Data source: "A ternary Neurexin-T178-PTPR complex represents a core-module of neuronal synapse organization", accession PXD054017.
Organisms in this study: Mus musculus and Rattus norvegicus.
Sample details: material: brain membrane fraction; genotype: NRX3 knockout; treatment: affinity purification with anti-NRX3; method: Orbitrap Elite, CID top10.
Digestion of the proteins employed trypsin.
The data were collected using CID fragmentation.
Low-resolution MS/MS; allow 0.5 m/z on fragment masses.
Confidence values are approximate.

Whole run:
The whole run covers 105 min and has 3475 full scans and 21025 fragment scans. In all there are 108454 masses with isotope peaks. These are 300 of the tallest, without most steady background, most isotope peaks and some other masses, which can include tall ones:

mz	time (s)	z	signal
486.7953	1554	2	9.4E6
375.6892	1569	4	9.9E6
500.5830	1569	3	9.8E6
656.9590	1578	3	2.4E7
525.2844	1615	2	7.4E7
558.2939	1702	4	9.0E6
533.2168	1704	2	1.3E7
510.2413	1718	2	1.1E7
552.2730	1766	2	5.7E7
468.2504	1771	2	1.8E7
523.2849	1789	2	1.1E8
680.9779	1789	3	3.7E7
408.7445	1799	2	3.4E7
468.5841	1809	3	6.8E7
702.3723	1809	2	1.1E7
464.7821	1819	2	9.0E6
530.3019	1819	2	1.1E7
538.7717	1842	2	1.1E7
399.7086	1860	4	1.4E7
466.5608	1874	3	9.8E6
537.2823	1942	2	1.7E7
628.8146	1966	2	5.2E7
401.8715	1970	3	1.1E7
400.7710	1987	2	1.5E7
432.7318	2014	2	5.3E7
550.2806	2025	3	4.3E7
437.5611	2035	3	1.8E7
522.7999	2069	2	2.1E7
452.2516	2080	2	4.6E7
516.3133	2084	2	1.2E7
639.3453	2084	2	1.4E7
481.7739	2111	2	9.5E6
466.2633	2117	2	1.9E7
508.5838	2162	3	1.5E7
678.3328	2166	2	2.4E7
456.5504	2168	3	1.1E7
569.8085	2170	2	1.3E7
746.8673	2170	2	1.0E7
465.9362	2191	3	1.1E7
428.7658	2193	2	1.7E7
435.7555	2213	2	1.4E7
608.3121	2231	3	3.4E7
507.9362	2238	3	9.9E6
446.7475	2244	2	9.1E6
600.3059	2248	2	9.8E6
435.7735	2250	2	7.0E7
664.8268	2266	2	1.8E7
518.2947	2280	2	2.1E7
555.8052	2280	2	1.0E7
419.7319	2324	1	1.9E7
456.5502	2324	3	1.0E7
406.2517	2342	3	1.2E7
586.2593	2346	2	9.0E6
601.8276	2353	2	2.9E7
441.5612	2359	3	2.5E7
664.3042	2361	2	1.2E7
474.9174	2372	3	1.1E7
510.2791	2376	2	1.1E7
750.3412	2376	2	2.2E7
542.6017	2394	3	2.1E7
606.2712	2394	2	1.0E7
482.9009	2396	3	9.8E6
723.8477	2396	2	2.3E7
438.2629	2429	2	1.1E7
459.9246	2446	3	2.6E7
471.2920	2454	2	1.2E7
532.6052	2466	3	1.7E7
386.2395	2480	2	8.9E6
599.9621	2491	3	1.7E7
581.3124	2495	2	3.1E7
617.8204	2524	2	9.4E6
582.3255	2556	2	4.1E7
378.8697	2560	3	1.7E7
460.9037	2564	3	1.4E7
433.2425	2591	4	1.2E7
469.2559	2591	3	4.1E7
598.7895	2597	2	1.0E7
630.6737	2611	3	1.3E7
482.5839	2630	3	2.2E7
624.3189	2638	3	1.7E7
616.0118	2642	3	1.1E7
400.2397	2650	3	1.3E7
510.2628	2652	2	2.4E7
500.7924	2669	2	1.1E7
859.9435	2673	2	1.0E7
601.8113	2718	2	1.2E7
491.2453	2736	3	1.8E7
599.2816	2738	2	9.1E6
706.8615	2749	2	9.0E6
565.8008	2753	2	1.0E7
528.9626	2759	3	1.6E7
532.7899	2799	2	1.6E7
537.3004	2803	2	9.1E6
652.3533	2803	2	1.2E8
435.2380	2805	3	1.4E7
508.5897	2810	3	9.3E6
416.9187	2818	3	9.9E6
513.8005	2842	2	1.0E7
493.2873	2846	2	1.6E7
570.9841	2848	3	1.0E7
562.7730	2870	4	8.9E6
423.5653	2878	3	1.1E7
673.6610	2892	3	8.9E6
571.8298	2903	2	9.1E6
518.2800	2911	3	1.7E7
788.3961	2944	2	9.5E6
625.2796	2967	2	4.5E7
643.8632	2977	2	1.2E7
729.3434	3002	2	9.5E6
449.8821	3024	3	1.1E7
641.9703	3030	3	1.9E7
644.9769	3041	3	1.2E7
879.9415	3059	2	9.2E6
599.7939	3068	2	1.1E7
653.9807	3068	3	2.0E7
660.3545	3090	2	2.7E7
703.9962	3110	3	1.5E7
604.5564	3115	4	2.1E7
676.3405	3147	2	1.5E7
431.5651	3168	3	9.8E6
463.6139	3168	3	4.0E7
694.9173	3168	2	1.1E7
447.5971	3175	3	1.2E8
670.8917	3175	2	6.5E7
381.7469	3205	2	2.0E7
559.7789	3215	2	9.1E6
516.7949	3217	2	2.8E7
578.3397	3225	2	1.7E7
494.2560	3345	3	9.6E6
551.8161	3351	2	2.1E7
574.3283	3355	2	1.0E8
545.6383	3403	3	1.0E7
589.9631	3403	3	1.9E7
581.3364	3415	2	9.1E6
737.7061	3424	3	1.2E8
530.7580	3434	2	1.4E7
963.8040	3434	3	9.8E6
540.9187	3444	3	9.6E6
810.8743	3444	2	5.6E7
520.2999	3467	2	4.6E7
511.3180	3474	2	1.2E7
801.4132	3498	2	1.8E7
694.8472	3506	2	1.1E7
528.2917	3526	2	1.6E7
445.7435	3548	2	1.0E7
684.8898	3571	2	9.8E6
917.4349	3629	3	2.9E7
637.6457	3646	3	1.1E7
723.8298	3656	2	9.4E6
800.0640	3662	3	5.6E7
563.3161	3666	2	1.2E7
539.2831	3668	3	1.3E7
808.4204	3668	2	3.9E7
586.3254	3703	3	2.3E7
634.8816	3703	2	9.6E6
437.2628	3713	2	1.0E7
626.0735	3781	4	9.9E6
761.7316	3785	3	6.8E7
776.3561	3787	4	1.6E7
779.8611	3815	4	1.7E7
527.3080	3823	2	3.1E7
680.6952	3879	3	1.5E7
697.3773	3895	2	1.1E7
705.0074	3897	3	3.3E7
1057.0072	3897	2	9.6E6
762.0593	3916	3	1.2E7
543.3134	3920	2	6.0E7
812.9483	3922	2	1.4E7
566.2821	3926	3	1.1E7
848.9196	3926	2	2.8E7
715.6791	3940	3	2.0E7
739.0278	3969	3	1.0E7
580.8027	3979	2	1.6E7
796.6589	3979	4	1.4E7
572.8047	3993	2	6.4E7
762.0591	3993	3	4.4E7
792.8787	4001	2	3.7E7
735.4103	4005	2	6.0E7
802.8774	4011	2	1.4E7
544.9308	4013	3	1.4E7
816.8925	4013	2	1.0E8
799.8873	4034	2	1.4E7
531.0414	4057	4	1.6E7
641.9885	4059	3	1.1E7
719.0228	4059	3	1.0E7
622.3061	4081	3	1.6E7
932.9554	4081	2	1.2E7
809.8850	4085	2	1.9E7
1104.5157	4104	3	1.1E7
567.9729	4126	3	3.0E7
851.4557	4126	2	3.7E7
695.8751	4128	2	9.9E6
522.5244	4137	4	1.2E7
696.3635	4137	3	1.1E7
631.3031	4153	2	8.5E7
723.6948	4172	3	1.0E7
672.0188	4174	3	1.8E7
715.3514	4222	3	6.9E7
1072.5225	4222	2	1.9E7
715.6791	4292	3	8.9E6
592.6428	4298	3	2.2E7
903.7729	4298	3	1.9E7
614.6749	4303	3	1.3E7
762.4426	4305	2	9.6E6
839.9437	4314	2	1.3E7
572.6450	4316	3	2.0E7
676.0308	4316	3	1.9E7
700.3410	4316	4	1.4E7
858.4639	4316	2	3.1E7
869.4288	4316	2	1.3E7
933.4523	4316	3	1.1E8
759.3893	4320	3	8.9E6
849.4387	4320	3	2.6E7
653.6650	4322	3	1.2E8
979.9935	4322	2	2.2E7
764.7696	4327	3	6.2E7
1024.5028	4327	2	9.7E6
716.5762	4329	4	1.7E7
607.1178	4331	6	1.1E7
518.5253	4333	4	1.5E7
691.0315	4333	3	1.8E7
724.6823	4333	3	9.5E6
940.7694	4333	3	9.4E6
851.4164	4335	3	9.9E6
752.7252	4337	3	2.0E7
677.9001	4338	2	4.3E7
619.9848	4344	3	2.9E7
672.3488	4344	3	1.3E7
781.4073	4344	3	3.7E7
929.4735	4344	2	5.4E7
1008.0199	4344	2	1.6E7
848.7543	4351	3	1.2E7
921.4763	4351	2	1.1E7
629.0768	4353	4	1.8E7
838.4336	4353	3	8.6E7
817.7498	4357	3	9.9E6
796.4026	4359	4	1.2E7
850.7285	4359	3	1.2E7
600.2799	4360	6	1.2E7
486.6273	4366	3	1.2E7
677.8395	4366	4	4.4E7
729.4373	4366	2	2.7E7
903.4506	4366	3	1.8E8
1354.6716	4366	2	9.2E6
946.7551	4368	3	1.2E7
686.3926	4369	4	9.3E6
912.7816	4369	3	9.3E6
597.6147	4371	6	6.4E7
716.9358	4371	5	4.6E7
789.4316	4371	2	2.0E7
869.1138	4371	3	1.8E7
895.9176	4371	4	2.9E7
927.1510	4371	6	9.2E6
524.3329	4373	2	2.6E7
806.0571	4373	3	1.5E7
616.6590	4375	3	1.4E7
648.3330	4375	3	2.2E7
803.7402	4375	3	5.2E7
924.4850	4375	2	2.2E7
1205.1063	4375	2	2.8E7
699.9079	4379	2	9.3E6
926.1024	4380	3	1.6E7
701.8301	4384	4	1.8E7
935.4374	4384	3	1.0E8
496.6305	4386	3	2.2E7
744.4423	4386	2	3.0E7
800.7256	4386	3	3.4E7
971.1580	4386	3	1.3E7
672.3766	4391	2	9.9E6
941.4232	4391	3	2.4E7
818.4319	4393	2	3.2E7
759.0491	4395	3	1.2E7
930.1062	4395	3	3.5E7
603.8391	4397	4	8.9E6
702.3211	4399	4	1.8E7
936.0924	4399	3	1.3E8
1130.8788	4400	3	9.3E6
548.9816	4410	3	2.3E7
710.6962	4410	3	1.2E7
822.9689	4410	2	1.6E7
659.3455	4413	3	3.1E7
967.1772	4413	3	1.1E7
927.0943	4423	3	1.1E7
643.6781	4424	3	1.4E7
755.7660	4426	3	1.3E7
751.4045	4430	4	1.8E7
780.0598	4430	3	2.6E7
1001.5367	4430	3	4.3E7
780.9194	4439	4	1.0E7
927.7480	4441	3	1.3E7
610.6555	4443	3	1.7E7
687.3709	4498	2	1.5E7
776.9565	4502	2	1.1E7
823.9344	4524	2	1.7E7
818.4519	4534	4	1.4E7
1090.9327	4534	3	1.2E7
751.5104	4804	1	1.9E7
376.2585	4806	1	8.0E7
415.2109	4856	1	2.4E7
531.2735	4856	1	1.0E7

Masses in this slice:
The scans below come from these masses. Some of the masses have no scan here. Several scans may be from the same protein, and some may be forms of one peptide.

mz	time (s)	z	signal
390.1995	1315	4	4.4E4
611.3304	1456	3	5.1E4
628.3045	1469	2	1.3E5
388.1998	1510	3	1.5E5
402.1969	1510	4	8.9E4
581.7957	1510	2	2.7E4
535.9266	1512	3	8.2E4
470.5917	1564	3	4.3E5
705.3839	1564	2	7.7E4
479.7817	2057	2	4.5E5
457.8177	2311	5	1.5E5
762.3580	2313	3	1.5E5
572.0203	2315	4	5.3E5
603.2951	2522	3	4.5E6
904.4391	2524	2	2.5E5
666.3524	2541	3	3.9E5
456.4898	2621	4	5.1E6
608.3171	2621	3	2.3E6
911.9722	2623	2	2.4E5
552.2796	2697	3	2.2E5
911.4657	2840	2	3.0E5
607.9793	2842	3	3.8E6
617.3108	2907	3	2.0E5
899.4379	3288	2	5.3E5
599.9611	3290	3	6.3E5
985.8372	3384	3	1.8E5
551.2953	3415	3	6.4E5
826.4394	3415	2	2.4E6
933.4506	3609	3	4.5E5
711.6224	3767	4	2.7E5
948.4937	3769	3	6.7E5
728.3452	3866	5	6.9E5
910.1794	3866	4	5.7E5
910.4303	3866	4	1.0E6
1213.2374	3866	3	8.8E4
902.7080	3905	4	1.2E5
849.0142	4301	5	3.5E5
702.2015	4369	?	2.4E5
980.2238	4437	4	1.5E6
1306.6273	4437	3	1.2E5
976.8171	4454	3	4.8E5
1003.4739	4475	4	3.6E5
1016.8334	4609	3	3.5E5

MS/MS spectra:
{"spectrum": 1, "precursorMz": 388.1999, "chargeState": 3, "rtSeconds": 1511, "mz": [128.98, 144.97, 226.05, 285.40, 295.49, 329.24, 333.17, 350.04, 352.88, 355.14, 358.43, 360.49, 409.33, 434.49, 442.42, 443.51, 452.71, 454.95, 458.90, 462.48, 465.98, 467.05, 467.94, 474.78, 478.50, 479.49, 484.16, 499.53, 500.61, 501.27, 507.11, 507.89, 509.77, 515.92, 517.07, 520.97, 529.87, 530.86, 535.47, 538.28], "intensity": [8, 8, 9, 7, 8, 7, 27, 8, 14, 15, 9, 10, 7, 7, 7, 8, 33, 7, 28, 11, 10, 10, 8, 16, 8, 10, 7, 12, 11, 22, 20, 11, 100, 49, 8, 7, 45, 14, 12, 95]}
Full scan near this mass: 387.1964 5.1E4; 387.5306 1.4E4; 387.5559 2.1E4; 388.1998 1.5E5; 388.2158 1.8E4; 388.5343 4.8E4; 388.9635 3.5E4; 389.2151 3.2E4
Candidate peptides: {"SGNSLNKEWK": 0.99}
Peak assignments: 144.97 b2; 333.17 y2; 352.88 y5^2+; 409.33 y6^2+; 452.71 y7^2+; 509.77 y8^2+; 538.28 y9^2+

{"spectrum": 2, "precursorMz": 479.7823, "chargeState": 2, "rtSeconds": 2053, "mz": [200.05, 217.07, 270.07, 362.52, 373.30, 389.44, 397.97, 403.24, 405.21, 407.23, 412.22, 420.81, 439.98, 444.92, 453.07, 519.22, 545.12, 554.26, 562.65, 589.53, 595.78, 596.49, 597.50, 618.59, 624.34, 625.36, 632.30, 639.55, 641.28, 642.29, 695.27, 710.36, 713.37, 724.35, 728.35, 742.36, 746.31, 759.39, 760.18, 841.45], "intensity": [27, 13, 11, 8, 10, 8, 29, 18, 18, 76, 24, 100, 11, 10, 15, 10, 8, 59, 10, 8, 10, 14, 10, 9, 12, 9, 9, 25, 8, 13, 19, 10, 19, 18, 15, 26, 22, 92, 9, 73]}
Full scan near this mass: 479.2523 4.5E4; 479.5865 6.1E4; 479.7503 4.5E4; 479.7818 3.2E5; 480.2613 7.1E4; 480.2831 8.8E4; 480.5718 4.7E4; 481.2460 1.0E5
Candidate peptides: {"AKPSGISTVV": 0.80}
Peak assignments: 200.05 b2; 217.07 y2; 405.21 y4; 554.26 b6; 624.34 b7-17; 641.28 b7; 724.35 b8-18; 742.36 b8; 759.39 y8; 841.45 b9

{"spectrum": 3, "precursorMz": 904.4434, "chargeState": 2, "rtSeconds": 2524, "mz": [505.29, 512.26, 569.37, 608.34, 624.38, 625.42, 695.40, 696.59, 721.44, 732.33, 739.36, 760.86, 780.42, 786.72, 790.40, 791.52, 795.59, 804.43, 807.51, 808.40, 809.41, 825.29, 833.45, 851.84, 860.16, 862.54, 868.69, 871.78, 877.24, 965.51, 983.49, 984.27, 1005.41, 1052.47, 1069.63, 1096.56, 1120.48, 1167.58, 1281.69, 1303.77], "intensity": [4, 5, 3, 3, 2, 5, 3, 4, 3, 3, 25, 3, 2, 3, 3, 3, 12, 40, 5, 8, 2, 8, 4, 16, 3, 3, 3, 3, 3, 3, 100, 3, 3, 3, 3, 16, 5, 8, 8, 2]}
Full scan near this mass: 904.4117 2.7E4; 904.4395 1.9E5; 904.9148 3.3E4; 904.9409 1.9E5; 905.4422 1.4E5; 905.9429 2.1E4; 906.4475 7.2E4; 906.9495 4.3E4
Candidate peptides: {"AEPTQNALPFPHSAGDR": 0.99}
Peak assignments: 505.29 y5; 695.40 b7-17; 721.44 y7-18; 739.36 y7; 795.59 y15-18^2+; 804.43 y15^2+; 807.51 b8-18; 808.40 b8-17; 809.41 b8-17 isotope; 825.29 b8; 965.51 y9-18; 983.49 y9; 1052.47 b10-17; 1069.63 b10; 1096.56 y10; 1167.58 y11; 1281.69 y12; 1303.77 b12

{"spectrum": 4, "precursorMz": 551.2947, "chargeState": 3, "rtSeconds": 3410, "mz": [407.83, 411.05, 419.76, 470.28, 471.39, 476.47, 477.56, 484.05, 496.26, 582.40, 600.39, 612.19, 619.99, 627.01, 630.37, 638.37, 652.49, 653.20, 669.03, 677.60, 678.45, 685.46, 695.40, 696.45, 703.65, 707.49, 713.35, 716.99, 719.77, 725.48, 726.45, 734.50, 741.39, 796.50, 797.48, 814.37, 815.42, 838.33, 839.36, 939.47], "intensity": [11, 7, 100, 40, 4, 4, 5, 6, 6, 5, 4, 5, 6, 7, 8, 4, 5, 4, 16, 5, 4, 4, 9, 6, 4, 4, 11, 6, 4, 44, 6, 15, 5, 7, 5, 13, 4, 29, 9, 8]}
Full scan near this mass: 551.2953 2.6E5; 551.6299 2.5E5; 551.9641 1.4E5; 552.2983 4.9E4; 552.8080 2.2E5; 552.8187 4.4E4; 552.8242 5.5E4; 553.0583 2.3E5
Candidate peptides: {"AIINSTITPNMTFTK": 0.99}
Peak assignments: 407.83 b8^2+; 419.76 y7^2+; 470.28 y8^2+; 496.26 y4; 600.39 b6; 669.03 y12-18^2+; 695.40 b7-18; 713.35 b7; 725.48 y13-18^2+; 734.50 y13^2+; 741.39 y6; 814.37 b8; 815.42 b8 isotope; 838.33 y7; 839.36 y7 isotope; 939.47 y8

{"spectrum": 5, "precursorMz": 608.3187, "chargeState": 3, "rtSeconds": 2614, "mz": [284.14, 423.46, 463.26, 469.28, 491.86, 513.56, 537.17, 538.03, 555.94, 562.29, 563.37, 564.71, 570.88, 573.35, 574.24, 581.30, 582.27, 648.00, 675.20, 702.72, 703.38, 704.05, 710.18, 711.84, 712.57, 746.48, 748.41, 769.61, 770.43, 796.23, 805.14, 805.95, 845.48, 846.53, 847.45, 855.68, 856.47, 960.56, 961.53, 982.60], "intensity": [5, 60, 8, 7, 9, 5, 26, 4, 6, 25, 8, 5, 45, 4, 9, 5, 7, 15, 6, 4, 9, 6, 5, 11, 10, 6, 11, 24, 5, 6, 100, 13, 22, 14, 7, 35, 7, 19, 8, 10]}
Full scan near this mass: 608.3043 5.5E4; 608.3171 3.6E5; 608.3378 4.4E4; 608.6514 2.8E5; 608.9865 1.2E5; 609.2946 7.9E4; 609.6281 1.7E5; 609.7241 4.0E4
Candidate peptides: {"ITADQALKHPWVC[Carbamidomethyl]QR": 0.99}
Peak assignments: 423.46 y6^2+; 463.26 y3; 491.86 y7^2+; 537.17 y13^3+; 555.94 y8^2+; 562.29 y4; 563.37 y4 isotope; 570.88 y14^3+; 582.27 b6-18; 648.00 y10^2+; 711.84 y11^2+; 748.41 y5; 769.61 y12^2+; 805.14 y13^2+; 845.48 y6; 846.53 y6 isotope; 855.68 y14^2+; 960.56 b9-18; 982.60 y7

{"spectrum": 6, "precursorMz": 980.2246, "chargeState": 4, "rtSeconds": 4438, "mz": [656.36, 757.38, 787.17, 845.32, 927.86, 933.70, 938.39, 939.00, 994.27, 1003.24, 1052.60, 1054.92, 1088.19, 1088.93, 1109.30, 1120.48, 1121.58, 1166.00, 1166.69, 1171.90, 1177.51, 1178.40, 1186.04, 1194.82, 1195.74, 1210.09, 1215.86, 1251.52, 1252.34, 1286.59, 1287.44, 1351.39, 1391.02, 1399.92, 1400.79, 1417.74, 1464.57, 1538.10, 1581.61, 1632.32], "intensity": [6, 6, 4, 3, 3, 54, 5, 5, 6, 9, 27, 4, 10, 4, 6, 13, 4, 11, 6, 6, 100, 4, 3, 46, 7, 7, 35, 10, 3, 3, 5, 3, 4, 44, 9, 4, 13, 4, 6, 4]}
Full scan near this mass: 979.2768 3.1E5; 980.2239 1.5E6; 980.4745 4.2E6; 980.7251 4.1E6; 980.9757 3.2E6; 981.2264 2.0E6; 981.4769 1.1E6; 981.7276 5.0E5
Candidate peptides: {"IC[Carbamidomethyl]DPGLTSFEPEALGNLVEGMDFHKFYFENLLSK": 0.99}
Peak assignments: 656.36 b6; 757.38 b7; 787.17 y12^2+; 933.70 y24^3+; 938.39 y15^2+; 1003.24 y16^2+; 1052.60 y17^2+; 1088.19 y28^3+; 1109.30 y18^2+; 1120.48 b10; 1121.58 b10 isotope; 1166.00 y19^2+; 1177.51 y31^3+; 1194.82 y20^2+; 1215.86 y32^3+; 1251.52 y21^2+; 1286.59 y22^2+; 1351.39 y23^2+; 1399.92 y24^2+; 1417.74 b13; 1464.57 y25^2+; 1538.10 y26^2+; 1581.61 y27^2+

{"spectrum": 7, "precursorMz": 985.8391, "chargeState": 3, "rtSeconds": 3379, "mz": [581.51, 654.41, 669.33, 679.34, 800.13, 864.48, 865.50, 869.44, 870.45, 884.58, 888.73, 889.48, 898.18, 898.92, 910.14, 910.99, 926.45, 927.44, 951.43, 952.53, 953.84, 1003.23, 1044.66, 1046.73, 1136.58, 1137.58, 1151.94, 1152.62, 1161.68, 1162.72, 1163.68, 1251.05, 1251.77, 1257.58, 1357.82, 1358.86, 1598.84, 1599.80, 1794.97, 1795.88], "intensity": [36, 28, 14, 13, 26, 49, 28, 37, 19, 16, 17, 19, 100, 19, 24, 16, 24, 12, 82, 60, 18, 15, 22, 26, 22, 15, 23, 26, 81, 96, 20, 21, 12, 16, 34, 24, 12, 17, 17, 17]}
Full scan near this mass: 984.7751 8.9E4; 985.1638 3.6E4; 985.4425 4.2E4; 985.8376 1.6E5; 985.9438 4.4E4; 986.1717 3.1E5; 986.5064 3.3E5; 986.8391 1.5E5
Candidate peptides: {"RASGAPEAEGPLSC[Carbamidomethyl]QSPVPISPLPTPSPR": 0.90}
Peak assignments: 581.51 y11^2+; 654.41 y6; 669.33 b7; 679.34 y13^2+; 800.13 b16^2+; 864.48 y8; 865.50 y8 isotope; 869.44 b9; 870.45 b9 isotope; 898.18 b18^2+; 926.45 b10; 927.44 b10 isotope; 951.43 y9; 952.53 y9 isotope; 1003.23 b20^2+; 1046.73 b21^2+; 1136.58 b12; 1137.58 b12 isotope; 1151.94 b23^2+; 1161.68 y11; 1251.05 b25^2+; 1257.58 y24^2+; 1357.82 y13; 1358.86 y13 isotope; 1598.84 b16; 1794.97 b18; 1795.88 b18 isotope

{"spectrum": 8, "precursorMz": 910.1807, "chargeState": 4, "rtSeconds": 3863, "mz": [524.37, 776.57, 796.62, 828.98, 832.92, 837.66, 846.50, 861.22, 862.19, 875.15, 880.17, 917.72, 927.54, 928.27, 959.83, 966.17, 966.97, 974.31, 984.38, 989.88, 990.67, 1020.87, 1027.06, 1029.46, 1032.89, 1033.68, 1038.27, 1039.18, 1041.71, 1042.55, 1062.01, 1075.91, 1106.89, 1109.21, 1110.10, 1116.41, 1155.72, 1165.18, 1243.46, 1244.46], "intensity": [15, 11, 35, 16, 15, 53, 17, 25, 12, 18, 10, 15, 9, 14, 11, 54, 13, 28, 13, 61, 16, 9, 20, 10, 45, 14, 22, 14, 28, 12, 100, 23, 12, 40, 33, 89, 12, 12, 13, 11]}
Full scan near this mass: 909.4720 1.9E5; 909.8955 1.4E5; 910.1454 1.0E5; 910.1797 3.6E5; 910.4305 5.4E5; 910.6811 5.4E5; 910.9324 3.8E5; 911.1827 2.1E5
Candidate peptides: {"EYYSEADASHC[Carbamidomethyl]IHQILESVNHIHQHDIVHR": 0.99}
Peak assignments: 524.37 y4; 776.57 y6; 796.62 y13^2+; 846.50 b14^2+; 861.22 y14^2+; 875.15 y21^3+; 917.72 y15^2+; 959.83 b16^2+ or y24-18^3+; 966.17 y24^3+; 974.31 y16^2+; 989.88 y25^3+; 1032.89 y26^3+; 1038.27 y17^2+; 1041.71 y8; 1042.55 y8 isotope; 1062.01 y27^3+; 1106.89 y18^2+; 1165.18 b20-18^2+; 1243.46 y20^2+

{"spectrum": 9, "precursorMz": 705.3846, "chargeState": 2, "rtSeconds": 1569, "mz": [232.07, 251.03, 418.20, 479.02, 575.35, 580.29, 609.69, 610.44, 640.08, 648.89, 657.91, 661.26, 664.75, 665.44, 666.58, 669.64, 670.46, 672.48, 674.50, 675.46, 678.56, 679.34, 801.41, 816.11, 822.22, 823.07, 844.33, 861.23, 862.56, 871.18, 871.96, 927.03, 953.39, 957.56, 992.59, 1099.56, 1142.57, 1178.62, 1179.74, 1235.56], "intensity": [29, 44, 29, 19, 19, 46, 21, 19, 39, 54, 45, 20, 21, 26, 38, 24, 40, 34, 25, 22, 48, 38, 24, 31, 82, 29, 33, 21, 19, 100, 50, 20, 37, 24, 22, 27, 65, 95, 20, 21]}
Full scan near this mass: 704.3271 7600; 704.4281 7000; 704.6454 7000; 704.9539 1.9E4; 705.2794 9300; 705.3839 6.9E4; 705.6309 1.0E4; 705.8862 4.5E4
Candidate peptides: {"LHGQLSSLRGEGR": 0.99}
Peak assignments: 232.07 y2; 251.03 b2; 418.20 y4 or b4-18; 479.02 y9-18^2+; 580.29 y11^2+; 648.89 y12^2+; 861.23 y8; 957.56 y9-17; 992.59 b9; 1178.62 b11; 1179.74 b11 isotope; 1235.56 b12

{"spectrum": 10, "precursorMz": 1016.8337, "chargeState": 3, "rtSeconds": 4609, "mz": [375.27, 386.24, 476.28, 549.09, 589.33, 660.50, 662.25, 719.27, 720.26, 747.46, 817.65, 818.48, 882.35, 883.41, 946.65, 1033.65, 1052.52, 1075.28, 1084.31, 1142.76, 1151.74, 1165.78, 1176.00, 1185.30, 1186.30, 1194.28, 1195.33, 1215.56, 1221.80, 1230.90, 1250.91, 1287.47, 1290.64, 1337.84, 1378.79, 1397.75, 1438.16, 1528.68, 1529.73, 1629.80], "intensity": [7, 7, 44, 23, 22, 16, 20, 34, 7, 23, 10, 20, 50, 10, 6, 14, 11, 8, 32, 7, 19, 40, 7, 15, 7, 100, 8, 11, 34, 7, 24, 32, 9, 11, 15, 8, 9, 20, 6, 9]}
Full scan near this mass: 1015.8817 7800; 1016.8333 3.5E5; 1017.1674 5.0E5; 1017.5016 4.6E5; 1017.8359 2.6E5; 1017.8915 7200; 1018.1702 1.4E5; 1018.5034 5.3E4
Candidate peptides: {"C[Pyro-carbamidomethyl]LEYLGYLGYSILTEQESQASAITVTR": 0.70}
Peak assignments: 375.27 y3; 386.24 b3; 476.28 y4; 549.09 b4; 589.33 y5; 660.50 y6; 662.25 b5; 719.27 b6; 720.26 b6 isotope; 747.46 y7; 817.65 y15^2+; 818.48 y8; 882.35 b7; 883.41 b7 isotope; 946.65 y9; 1033.65 y10; 1052.52 b9; 1075.28 y20-18^2+; 1084.31 y20^2+; 1142.76 b20-18^2+; 1151.74 b20^2+; 1165.78 y21^2+; 1185.30 y22-18^2+; 1194.28 y22^2+; 1215.56 b10; 1221.80 b22-18^2+; 1230.90 b22^2+; 1250.91 y23^2+; 1287.47 b23^2+; 1290.64 y12; 1337.84 b24^2+; 1397.75 b12-18; 1438.16 b26^2+; 1528.68 b13; 1529.73 b13 isotope; 1629.80 b14

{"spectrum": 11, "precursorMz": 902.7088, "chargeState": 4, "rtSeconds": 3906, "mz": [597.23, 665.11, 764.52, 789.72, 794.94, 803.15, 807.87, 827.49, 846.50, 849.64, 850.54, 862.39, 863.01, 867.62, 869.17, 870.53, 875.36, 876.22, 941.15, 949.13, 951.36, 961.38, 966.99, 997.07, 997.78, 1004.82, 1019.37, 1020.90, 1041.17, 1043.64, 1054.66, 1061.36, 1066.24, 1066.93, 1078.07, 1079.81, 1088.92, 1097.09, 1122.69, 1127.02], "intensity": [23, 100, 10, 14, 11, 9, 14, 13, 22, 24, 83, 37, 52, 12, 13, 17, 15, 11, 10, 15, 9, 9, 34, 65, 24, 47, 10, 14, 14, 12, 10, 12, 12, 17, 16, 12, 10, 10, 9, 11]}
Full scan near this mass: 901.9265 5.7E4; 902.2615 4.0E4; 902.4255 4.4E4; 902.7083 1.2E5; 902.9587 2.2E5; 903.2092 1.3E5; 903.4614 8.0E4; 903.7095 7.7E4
Candidate peptides: {"[Gln->pyro-Glu]-QDALWISTSSAGTGGAEPPALSPAPASPARPVSPAPGR": 0.90}
Peak assignments: 597.23 b5; 665.11 y21^3+; 875.36 y29^3+; 941.15 b20^2+; 966.99 y32^3+; 997.07 y21^2+; 1004.82 y33^3+; 1041.17 b22^2+; 1097.09 y23^2+

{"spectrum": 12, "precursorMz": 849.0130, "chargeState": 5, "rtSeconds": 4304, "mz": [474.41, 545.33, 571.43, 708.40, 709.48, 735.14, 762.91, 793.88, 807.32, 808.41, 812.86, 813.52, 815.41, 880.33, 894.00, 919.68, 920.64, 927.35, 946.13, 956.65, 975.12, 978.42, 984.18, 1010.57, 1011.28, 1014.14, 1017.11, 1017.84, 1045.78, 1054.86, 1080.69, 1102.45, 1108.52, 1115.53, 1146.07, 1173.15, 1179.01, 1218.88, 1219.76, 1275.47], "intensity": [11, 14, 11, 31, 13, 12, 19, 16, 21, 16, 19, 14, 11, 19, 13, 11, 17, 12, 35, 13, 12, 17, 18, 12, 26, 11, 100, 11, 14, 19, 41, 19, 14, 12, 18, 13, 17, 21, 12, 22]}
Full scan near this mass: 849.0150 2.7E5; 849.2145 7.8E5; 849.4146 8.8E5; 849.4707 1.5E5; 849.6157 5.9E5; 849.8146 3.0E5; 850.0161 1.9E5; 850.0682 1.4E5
Candidate peptides: {"VPTHIVDYSEAEQSDEQLHQEISQANVIC[Carbamidomethyl]IVYAVNNK": 0.90}
Peak assignments: 474.41 y4; 545.33 y5; 571.43 b10^2+; 708.40 y6; 709.48 y6 isotope; 807.32 y7; 920.64 y8; 946.13 b25^3+; 984.18 b26^3+; 1017.11 b27^3+; 1054.86 b28^3+; 1080.69 y9; 1218.88 b21^2+; 1275.47 b22^2+

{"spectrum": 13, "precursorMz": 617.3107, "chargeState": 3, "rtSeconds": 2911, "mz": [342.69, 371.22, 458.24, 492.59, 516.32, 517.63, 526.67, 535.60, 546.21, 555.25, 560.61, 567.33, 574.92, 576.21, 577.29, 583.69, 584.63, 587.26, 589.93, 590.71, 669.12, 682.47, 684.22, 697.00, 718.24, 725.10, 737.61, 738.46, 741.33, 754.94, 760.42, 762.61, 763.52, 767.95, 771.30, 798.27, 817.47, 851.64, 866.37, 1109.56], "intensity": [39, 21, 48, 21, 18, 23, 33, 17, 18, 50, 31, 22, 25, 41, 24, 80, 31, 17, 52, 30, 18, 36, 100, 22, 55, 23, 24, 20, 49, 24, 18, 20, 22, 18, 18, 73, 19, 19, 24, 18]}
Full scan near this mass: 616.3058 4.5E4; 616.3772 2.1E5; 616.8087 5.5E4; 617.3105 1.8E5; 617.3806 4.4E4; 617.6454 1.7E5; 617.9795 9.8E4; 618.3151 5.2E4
Candidate peptides: {"RPLLSS[Formyl]PSWGGPEPEGR": 0.50, "RPLLS[Formyl]SPSWGGPEPEGR": 0.25, "[Formyl]-RPLLSSPSWGGPEPEGR": 0.10}
Peak assignments under the best match: 342.69 y6^2+; 371.22 y7^2+; 458.24 y4; 492.59 y9^2+; 526.67 b9^2+; 555.25 b10^2+; 567.33 b5; 574.92 b11-18^2+; 583.69 b11^2+; 587.26 y5; 682.47 b6; 684.22 y6; 697.00 b13^2+; 741.33 y7; 798.27 y8; 866.37 b8; 1109.56 b10

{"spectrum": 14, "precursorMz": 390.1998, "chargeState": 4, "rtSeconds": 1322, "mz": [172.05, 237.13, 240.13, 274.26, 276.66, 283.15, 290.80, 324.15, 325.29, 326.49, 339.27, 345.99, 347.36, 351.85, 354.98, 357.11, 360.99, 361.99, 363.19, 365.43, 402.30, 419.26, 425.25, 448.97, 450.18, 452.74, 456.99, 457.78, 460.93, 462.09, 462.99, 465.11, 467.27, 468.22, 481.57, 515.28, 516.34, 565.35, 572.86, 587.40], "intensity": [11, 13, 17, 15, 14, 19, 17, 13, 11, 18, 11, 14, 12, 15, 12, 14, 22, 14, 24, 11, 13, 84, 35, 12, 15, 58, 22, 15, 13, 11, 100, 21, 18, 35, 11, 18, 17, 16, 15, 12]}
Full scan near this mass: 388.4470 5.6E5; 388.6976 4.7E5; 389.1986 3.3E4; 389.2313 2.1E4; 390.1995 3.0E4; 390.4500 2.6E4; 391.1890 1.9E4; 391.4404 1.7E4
Candidate peptides: not identified

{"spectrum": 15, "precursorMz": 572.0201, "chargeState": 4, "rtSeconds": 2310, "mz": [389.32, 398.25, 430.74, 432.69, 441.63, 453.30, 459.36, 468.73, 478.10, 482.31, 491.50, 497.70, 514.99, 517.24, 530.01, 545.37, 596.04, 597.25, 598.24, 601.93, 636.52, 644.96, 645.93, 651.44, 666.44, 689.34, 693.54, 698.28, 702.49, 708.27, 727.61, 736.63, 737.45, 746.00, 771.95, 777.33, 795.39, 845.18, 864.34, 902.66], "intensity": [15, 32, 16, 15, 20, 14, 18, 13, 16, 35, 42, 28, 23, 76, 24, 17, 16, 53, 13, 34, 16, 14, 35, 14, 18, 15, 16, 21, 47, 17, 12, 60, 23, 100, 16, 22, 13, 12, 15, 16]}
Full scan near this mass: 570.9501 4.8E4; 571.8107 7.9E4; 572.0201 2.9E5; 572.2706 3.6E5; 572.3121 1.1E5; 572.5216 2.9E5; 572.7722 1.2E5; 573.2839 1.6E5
Candidate peptides: {"SDLHEVKQEHSISPTDFC[Carbamidomethyl]R": 0.99}
Peak assignments: 398.25 y6^2+; 453.30 b4; 482.31 y3; 597.25 y4; 598.24 y4 isotope; 645.93 b11^2+; 693.54 b12-18^2+; 698.28 y5; 702.49 b12^2+; 746.00 b13^2+; 777.33 y6-18; 795.39 y6; 845.18 b15^2+; 864.34 y7-18; 902.66 b16^2+

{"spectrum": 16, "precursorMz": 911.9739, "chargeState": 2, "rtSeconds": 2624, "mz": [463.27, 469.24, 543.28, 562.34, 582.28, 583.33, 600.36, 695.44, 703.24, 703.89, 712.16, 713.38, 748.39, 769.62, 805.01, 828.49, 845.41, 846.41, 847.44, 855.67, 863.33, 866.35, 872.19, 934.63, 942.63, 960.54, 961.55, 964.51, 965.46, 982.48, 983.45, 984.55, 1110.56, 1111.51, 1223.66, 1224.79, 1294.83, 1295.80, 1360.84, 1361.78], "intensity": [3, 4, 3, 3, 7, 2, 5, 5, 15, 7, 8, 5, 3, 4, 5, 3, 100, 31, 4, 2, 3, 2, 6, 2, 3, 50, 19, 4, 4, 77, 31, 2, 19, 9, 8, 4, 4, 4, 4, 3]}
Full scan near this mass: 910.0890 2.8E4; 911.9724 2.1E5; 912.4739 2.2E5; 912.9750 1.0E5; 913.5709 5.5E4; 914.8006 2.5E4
The same neutral mass as scan 5, at another charge and at about the same time. Shared peaks include scan 5's y3, y4, y5, y6, y7, y12^2+, y13^2+ and y14^2+.
Candidate peptides: {"ITADQALKHPWVC[Carbamidomethyl]QR": 0.99}
Peak assignments: 463.27 y3; 562.34 y4; 582.28 b6-18; 600.36 b6; 695.44 b7-18; 713.38 b7; 748.39 y5; 769.62 y12^2+; 805.01 y13^2+; 828.49 y6-17; 845.41 y6; 846.41 y6 isotope; 855.67 y14^2+; 960.54 b9-18; 964.51 y7-18; 982.48 y7; 983.45 y7 isotope; 1110.56 y8; 1111.51 y8 isotope; 1223.66 y9; 1224.79 y9 isotope; 1294.83 y10; 1295.80 y10 isotope; 1360.84 b12; 1361.78 b12 isotope

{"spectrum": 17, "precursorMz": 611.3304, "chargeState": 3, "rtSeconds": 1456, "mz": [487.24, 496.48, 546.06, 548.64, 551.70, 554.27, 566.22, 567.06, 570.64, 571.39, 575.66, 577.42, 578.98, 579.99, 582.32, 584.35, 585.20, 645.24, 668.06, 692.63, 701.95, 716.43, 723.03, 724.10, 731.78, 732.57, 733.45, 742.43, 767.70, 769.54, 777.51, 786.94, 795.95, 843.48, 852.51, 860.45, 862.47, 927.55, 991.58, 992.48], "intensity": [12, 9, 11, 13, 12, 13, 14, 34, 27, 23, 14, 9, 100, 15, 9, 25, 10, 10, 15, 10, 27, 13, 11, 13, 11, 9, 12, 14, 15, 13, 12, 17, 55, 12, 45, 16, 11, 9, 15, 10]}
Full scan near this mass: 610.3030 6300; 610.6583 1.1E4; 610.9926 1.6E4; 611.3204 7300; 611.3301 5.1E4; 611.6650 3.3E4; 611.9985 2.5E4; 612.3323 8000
Candidate peptides: {"KLSTPSKTEGSAVQAEAK": 0.99}
Peak assignments: 546.06 y11^2+ or y5; 645.24 y6; 701.95 y14^2+; 716.43 y7; 742.43 b7; 795.95 y16^2+; 843.48 b8 or b17^2+; 852.51 y17^2+; 860.45 y9

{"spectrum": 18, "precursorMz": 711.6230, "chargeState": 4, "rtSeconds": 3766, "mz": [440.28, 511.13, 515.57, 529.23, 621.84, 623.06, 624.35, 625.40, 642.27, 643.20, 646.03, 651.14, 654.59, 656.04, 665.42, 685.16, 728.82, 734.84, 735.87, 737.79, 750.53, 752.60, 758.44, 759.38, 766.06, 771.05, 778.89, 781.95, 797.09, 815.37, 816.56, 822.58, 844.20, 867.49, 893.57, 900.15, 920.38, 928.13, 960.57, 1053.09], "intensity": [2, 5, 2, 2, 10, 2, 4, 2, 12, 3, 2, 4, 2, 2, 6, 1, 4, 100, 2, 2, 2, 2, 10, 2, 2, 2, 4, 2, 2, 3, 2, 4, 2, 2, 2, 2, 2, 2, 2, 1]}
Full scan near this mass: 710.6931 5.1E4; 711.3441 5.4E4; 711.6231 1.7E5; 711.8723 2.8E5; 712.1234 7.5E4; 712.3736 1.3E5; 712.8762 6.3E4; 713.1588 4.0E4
Candidate peptides: {"LSLWAAPPGPPLSGGLSPDSKPGGAPSSSR": 0.90}
Peak assignments: 621.84 y13^2+; 624.35 b6-18; 625.40 b6-18 isotope; 642.27 b6; 651.14 y21^3+; 665.42 y14^2+; 734.84 y24^3+; 778.89 y17^2+; 815.37 y9; 816.56 y9 isotope; 822.58 y18^2+

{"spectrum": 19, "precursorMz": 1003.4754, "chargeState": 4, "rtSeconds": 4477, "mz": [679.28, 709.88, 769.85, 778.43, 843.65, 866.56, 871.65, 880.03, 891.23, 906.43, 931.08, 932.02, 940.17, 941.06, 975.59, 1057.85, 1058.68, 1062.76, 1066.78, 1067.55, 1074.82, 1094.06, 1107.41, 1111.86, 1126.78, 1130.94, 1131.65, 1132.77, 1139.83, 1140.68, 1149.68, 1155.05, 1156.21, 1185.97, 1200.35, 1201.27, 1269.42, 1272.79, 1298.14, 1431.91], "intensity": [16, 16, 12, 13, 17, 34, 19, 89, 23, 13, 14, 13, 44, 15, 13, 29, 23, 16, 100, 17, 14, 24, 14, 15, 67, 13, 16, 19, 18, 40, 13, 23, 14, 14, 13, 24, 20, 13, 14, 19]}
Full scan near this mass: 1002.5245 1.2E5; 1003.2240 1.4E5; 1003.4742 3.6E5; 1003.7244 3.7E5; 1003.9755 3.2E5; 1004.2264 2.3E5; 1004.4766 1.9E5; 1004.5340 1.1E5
Candidate peptides: {"DC[Carbamidomethyl]ALSPDELKDLFQVFPYIPWGPDVNNTVC[Carbamidomethyl]TNER isolated at M+1": 0.60}
Peak assignments: 679.28 y5; 709.88 y12^2+; 778.43 y6; 866.56 b15^2+; 880.03 y15^2+; 940.17 b16^2+; 1066.78 y18^2+; 1107.41 y9; 1126.78 b19^2+

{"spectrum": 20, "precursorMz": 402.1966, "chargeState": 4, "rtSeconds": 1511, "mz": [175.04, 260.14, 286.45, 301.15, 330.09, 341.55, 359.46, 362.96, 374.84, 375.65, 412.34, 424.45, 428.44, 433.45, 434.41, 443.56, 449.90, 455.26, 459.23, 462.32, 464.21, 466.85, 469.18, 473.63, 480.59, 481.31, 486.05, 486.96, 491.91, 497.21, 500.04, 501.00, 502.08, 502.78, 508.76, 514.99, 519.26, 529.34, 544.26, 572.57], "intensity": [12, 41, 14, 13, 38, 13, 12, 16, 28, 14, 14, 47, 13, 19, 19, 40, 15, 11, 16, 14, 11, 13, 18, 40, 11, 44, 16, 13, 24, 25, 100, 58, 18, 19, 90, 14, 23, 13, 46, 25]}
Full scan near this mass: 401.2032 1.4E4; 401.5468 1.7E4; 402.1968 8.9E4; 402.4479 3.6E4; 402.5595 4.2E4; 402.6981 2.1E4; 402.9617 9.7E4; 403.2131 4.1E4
Candidate peptides: {"YHSQYHTVAGSDIK": 0.99}
Peak assignments: 260.14 y2; 301.15 b2; 459.23 b7^2+; 462.32 y4; 464.21 y9^2+; 508.76 b8^2+; 519.26 y5; 544.26 b9^2+

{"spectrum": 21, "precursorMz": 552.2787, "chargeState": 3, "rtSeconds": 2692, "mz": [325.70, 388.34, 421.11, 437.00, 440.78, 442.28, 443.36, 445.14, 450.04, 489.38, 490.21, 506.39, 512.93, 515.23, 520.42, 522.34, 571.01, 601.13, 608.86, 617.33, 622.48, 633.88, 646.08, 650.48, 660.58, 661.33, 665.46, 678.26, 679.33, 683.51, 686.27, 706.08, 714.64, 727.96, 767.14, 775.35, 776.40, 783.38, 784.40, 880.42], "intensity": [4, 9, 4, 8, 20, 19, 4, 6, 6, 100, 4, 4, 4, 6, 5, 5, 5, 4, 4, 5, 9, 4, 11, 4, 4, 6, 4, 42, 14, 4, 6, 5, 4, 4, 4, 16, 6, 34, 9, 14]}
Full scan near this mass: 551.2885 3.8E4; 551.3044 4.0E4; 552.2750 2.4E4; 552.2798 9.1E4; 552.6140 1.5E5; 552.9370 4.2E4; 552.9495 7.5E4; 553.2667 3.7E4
Candidate peptides: {"LLQC[Carbamidomethyl]YPPPEDPAVR": 0.99}
Peak assignments: 388.34 b6^2+; 437.00 b7^2+; 440.78 y8^2+; 442.28 y4; 443.36 y4 isotope; 489.38 y9^2+; 515.23 b4; 661.33 b5-17; 678.26 b5; 679.33 b5 isotope; 686.27 y6; 775.35 b6; 776.40 b6 isotope; 783.38 y7; 784.40 y7 isotope; 880.42 y8

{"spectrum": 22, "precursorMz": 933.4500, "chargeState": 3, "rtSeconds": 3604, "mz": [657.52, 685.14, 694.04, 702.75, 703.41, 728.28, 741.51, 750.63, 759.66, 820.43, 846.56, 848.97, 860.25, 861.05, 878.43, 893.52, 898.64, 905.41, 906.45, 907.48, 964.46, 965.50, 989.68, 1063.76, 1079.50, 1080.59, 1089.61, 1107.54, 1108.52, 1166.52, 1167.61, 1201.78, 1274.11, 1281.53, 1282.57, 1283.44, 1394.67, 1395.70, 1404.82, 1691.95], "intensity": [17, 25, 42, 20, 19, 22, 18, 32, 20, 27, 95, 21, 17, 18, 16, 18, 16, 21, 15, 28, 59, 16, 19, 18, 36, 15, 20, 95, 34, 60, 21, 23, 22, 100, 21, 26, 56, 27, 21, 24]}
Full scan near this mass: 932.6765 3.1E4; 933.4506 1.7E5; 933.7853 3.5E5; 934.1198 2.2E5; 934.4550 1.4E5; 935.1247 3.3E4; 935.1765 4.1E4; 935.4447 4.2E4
Candidate peptides: no reliable match

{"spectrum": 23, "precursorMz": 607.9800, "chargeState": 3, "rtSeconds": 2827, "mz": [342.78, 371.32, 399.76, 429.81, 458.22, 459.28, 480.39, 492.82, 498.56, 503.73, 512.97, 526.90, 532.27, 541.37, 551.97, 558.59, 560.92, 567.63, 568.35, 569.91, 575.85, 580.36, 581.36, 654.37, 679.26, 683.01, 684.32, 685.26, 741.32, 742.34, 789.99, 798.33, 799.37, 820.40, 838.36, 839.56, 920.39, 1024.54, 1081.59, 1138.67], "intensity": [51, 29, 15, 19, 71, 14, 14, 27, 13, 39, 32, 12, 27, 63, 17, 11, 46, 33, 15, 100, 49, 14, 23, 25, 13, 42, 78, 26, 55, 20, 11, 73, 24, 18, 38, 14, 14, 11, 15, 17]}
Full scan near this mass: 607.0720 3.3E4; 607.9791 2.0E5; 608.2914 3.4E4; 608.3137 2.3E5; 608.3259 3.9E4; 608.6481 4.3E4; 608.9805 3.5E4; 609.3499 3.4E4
Candidate peptides: {"RPLLSSPSWGGPEPEGR": 0.99}
Peak assignments: 342.78 y6^2+; 371.32 y7^2+; 399.76 y8^2+; 458.22 y4; 459.28 y4 isotope; 480.39 b4; 492.82 y9^2+; 503.73 b9-18^2+; 512.97 b9^2+; 532.27 b10-18^2+; 541.37 b10^2+; 560.92 b11-18^2+; 569.91 b11^2+; 654.37 b6; 683.01 b13^2+; 684.32 y6; 685.26 y6 isotope; 741.32 y7; 742.34 y7 isotope; 798.33 y8; 799.37 y8 isotope; 838.36 b8; 1024.54 b9; 1081.59 b10; 1138.67 b11

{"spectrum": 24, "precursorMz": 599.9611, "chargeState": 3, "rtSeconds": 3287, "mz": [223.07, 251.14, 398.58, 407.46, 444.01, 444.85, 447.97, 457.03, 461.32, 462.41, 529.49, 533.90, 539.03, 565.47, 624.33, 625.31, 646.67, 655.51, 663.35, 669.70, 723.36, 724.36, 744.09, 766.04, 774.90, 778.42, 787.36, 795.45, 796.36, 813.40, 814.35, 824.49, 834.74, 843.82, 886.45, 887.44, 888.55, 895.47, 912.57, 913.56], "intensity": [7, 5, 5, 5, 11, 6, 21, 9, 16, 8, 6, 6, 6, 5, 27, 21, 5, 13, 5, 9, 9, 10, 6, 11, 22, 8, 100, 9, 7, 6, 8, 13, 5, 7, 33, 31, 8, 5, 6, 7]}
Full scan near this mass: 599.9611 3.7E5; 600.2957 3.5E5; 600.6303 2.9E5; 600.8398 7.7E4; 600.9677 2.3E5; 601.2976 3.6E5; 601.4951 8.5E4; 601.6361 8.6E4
Candidate peptides: {"SYYAINTVYVYGQEK": 0.90}
Peak assignments: 223.07 a2; 251.14 b2; 407.46 b7^2+; 444.01 y7^2+; 447.97 b8-18^2+; 457.03 b8^2+; 461.32 y4; 529.49 b9-18^2+; 624.33 y5; 669.70 b11^2+; 723.36 y6; 795.45 b7-18; 813.40 b7; 886.45 y7; 895.47 b8-17; 912.57 b8

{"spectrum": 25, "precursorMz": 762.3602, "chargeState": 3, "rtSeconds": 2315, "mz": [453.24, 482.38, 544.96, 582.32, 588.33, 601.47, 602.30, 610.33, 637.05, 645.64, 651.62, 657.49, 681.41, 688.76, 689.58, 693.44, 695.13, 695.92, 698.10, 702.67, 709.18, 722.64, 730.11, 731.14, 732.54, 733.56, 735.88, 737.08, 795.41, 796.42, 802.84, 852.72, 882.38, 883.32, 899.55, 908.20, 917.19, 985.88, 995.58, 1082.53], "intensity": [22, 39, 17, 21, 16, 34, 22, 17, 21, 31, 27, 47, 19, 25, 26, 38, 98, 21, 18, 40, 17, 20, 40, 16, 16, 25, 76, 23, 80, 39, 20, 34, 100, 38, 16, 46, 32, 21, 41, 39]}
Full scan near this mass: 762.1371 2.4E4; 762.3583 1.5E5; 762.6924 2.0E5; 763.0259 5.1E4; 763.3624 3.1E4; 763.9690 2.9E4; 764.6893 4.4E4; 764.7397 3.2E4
Same neutral mass as scan 15, at another charge and at about the same time. Recurring here: that scan's b4, b12^2+, y3 and y6.
Candidate peptides: {"SDLHEVKQEHSISPTDFC[Carbamidomethyl]R": 0.99}
Peak assignments: 453.24 b4; 482.38 y3; 582.32 b5; 610.33 y10^2+; 637.05 b11-18^2+; 657.49 y16^3+; 681.41 b6; 695.13 y17^3+; 702.67 b12^2+; 733.56 y18^3+; 795.41 y6; 796.42 y6 isotope; 802.84 y13^2+; 852.72 y14^2+; 882.38 y7; 883.32 y7 isotope; 917.19 y15^2+; 985.88 y16^2+; 995.58 y8; 1082.53 y9

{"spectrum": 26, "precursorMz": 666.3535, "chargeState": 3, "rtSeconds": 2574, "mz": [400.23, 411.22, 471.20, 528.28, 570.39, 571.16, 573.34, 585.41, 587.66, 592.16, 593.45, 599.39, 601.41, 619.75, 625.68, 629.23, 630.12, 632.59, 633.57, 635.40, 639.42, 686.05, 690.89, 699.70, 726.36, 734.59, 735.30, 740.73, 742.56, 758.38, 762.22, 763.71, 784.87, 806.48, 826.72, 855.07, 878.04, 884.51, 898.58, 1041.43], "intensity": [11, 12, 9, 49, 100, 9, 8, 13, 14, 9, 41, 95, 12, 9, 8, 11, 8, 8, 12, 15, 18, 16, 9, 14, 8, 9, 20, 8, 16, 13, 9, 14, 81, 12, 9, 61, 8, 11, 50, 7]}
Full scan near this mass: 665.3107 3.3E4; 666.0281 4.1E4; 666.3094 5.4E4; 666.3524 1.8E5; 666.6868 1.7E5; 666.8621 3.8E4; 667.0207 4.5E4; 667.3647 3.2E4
Candidate peptides: {"LESVPPPPPSPSAAAAGAPGAR": 0.90}
Peak assignments: 400.23 y4; 411.22 b4-18; 471.20 y5; 528.28 y6; 593.45 b12^2+; 599.39 y7; 629.23 b13^2+; 639.42 y15^2+; 690.89 b15-18^2+; 726.36 b16-18^2+; 735.30 b16^2+; 784.87 y18^2+; 878.04 y20^2+

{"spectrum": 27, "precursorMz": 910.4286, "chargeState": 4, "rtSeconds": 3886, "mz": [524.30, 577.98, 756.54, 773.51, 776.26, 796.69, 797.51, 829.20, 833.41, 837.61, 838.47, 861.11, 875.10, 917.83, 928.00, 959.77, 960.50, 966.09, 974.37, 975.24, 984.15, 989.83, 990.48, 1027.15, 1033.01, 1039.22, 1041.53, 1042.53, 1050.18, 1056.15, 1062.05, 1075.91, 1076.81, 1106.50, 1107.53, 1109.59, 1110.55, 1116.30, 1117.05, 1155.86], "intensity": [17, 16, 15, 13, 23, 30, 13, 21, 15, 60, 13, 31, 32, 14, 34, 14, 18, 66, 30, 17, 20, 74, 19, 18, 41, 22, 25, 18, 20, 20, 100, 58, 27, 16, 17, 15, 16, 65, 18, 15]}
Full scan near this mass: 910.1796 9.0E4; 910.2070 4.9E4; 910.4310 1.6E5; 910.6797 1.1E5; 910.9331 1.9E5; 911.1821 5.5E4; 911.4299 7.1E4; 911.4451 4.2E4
Candidate peptides: {"EYYSEADASHC[Carbamidomethyl]IHQILESVNHIHQHDIVHR isolated at M+1": 0.70, "EYYSEADASHC[Carbamidomethyl]IHQILESVN[Deamidated]HIHQHDIVHR": 0.10}
Peak assignments under the best match: 524.30 y4; 776.26 y6; 796.69 y13^2+; 861.11 y14^2+; 875.10 y21^3+; 917.83 y15^2+; 959.77 b16^2+; 966.09 y24^3+; 974.37 y16^2+; 989.83 y25^3+; 1041.53 y8; 1042.53 y8 isotope; 1106.50 y18^2+; 1117.05 b19^2+

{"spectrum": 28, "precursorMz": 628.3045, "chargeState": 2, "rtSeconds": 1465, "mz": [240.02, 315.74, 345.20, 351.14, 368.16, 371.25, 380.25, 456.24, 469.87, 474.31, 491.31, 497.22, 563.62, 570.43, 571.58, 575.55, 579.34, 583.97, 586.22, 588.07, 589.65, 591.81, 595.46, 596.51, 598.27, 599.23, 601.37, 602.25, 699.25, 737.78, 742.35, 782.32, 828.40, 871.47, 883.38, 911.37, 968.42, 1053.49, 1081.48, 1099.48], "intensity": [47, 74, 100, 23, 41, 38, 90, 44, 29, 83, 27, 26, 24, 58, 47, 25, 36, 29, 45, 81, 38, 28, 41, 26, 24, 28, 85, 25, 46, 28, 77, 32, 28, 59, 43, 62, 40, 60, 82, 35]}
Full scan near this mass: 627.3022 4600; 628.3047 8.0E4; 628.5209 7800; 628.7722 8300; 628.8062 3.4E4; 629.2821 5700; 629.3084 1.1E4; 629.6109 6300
Candidate peptides: {"[Gln->pyro-Glu]-QQQEEREGLR": 0.99}
Peak assignments: 240.02 b2; 315.74 y5^2+; 345.20 y3; 351.14 b3-17; 368.16 b3; 380.25 y6^2+; 456.24 b7^2+ or y4-18; 474.31 y4; 497.22 b4; 598.27 a5; 782.32 b6; 911.37 b7; 968.42 b8; 1081.48 b9

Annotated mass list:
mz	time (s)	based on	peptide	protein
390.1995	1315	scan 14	unlabelled	-
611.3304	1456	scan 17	KLSTPSKTEGSAVQAEAK	Agap2
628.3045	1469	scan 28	[Gln->pyro-Glu]-QQQEEREGLR	Ccdc177
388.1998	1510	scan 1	SGNSLNKEWK	Agap2
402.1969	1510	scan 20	YHSQYHTVAGSDIK	Pi4ka
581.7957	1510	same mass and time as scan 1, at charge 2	SGNSLNKEWK	Agap2
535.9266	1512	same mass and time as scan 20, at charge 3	YHSQYHTVAGSDIK	Pi4ka
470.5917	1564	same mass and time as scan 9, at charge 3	LHGQLSSLRGEGR	Agap2
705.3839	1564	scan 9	LHGQLSSLRGEGR	Agap2
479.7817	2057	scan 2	AKPSGISTVV (uncertain)	Iqsec1, if the peptide is right
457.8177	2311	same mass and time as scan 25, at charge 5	SDLHEVKQEHSISPTDFC[Carbamidomethyl]R	Rhot1
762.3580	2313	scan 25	SDLHEVKQEHSISPTDFC[Carbamidomethyl]R	Rhot1
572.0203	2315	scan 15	SDLHEVKQEHSISPTDFC[Carbamidomethyl]R	Rhot1
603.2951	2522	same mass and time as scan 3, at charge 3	AEPTQNALPFPHSAGDR	Homer1
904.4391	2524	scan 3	AEPTQNALPFPHSAGDR	Homer1
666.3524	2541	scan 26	LESVPPPPPSPSAAAAGAPGAR	Agap2
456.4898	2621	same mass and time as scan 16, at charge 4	ITADQALKHPWVC[Carbamidomethyl]QR	Camk2g
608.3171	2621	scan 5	ITADQALKHPWVC[Carbamidomethyl]QR	Camk2g
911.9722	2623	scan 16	ITADQALKHPWVC[Carbamidomethyl]QR	Camk2g
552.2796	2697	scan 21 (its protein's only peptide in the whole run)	LLQC[Carbamidomethyl]YPPPEDPAVR	Ap2a2 (rests on one peptide)
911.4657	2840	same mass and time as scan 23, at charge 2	RPLLSSPSWGGPEPEGR	Agap2
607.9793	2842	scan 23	RPLLSSPSWGGPEPEGR	Agap2
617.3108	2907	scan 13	RPLLSS[Formyl]PSWGGPEPEGR (site uncertain)	Agap2
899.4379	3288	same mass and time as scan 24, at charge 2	SYYAINTVYVYGQEK	Rhot1
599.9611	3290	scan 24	SYYAINTVYVYGQEK	Rhot1
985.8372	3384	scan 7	RASGAPEAEGPLSC[Carbamidomethyl]QSPVPISPLPTPSPR	Camk2b
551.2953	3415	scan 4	AIINSTITPNMTFTK	Homer1
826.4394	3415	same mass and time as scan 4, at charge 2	AIINSTITPNMTFTK	Homer1
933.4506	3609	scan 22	unlabelled	-
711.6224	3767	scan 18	LSLWAAPPGPPLSGGLSPDSKPGGAPSSSR	Agap2
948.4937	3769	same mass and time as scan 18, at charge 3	LSLWAAPPGPPLSGGLSPDSKPGGAPSSSR	Agap2
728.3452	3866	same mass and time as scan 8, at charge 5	EYYSEADASHC[Carbamidomethyl]IHQILESVNHIHQHDIVHR	Camk2g
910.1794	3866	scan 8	EYYSEADASHC[Carbamidomethyl]IHQILESVNHIHQHDIVHR	Camk2g
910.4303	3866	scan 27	EYYSEADASHC[Carbamidomethyl]IHQILESVNHIHQHDIVHR isolated at M+1 (uncertain)	Camk2g, if the peptide is right
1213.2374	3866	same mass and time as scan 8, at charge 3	EYYSEADASHC[Carbamidomethyl]IHQILESVNHIHQHDIVHR	Camk2g
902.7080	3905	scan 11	[Gln->pyro-Glu]-QDALWISTSSAGTGGAEPPALSPAPASPARPVSPAPGR	Agap2
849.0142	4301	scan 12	VPTHIVDYSEAEQSDEQLHQEISQANVIC[Carbamidomethyl]IVYAVNNK	Rhot1
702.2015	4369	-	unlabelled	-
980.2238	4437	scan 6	IC[Carbamidomethyl]DPGLTSFEPEALGNLVEGMDFHKFYFENLLSK	Camk2g
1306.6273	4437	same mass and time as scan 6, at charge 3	IC[Carbamidomethyl]DPGLTSFEPEALGNLVEGMDFHKFYFENLLSK	Camk2g
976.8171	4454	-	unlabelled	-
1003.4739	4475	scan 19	DC[Carbamidomethyl]ALSPDELKDLFQVFPYIPWGPDVNNTVC[Carbamidomethyl]TNER isolated at M+1 (uncertain)	Rhot1, if the peptide is right
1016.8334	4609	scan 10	C[Pyro-carbamidomethyl]LEYLGYLGYSILTEQESQASAITVTR (uncertain)	Rhot1, if the peptide is right

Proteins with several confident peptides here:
- Scans 1, 9, 11, 13, 17, 18, 23 and 26: 7 peptides of Arf-GAP with GTPase, ANK repeat and PH domain-containing protein 2 (Agap2, Q3UHD9, Mus musculus). These scans cover residues 24-45, 73-110, 112-158, 487-499, 681-690 and 831-848 of its 1186 residues.
- Scans 3 and 4: 2 peptides of Homer protein homolog 1 (Homer1, Q9Z2Y3, Mus musculus). These scans cover residues 55-69 and 164-180 of its 366 residues.
- Scans 5, 6, 8 and 16: 3 peptides of Calcium/calmodulin-dependent protein kinase type II subunit gamma (Camk2g, Q923T9, Mus musculus). These scans cover residues 106-135, 261-275 and 423-456 of its 529 residues. Scan 27 may belong here too.
- Scans 12, 15, 24 and 25: 3 peptides of Mitochondrial Rho GTPase 1 (Rhot1, Q8BG51, Mus musculus). These scans cover residues 64-100, 468-482 and 542-560 of its 631 residues. Scans 10 and 19 may belong here too.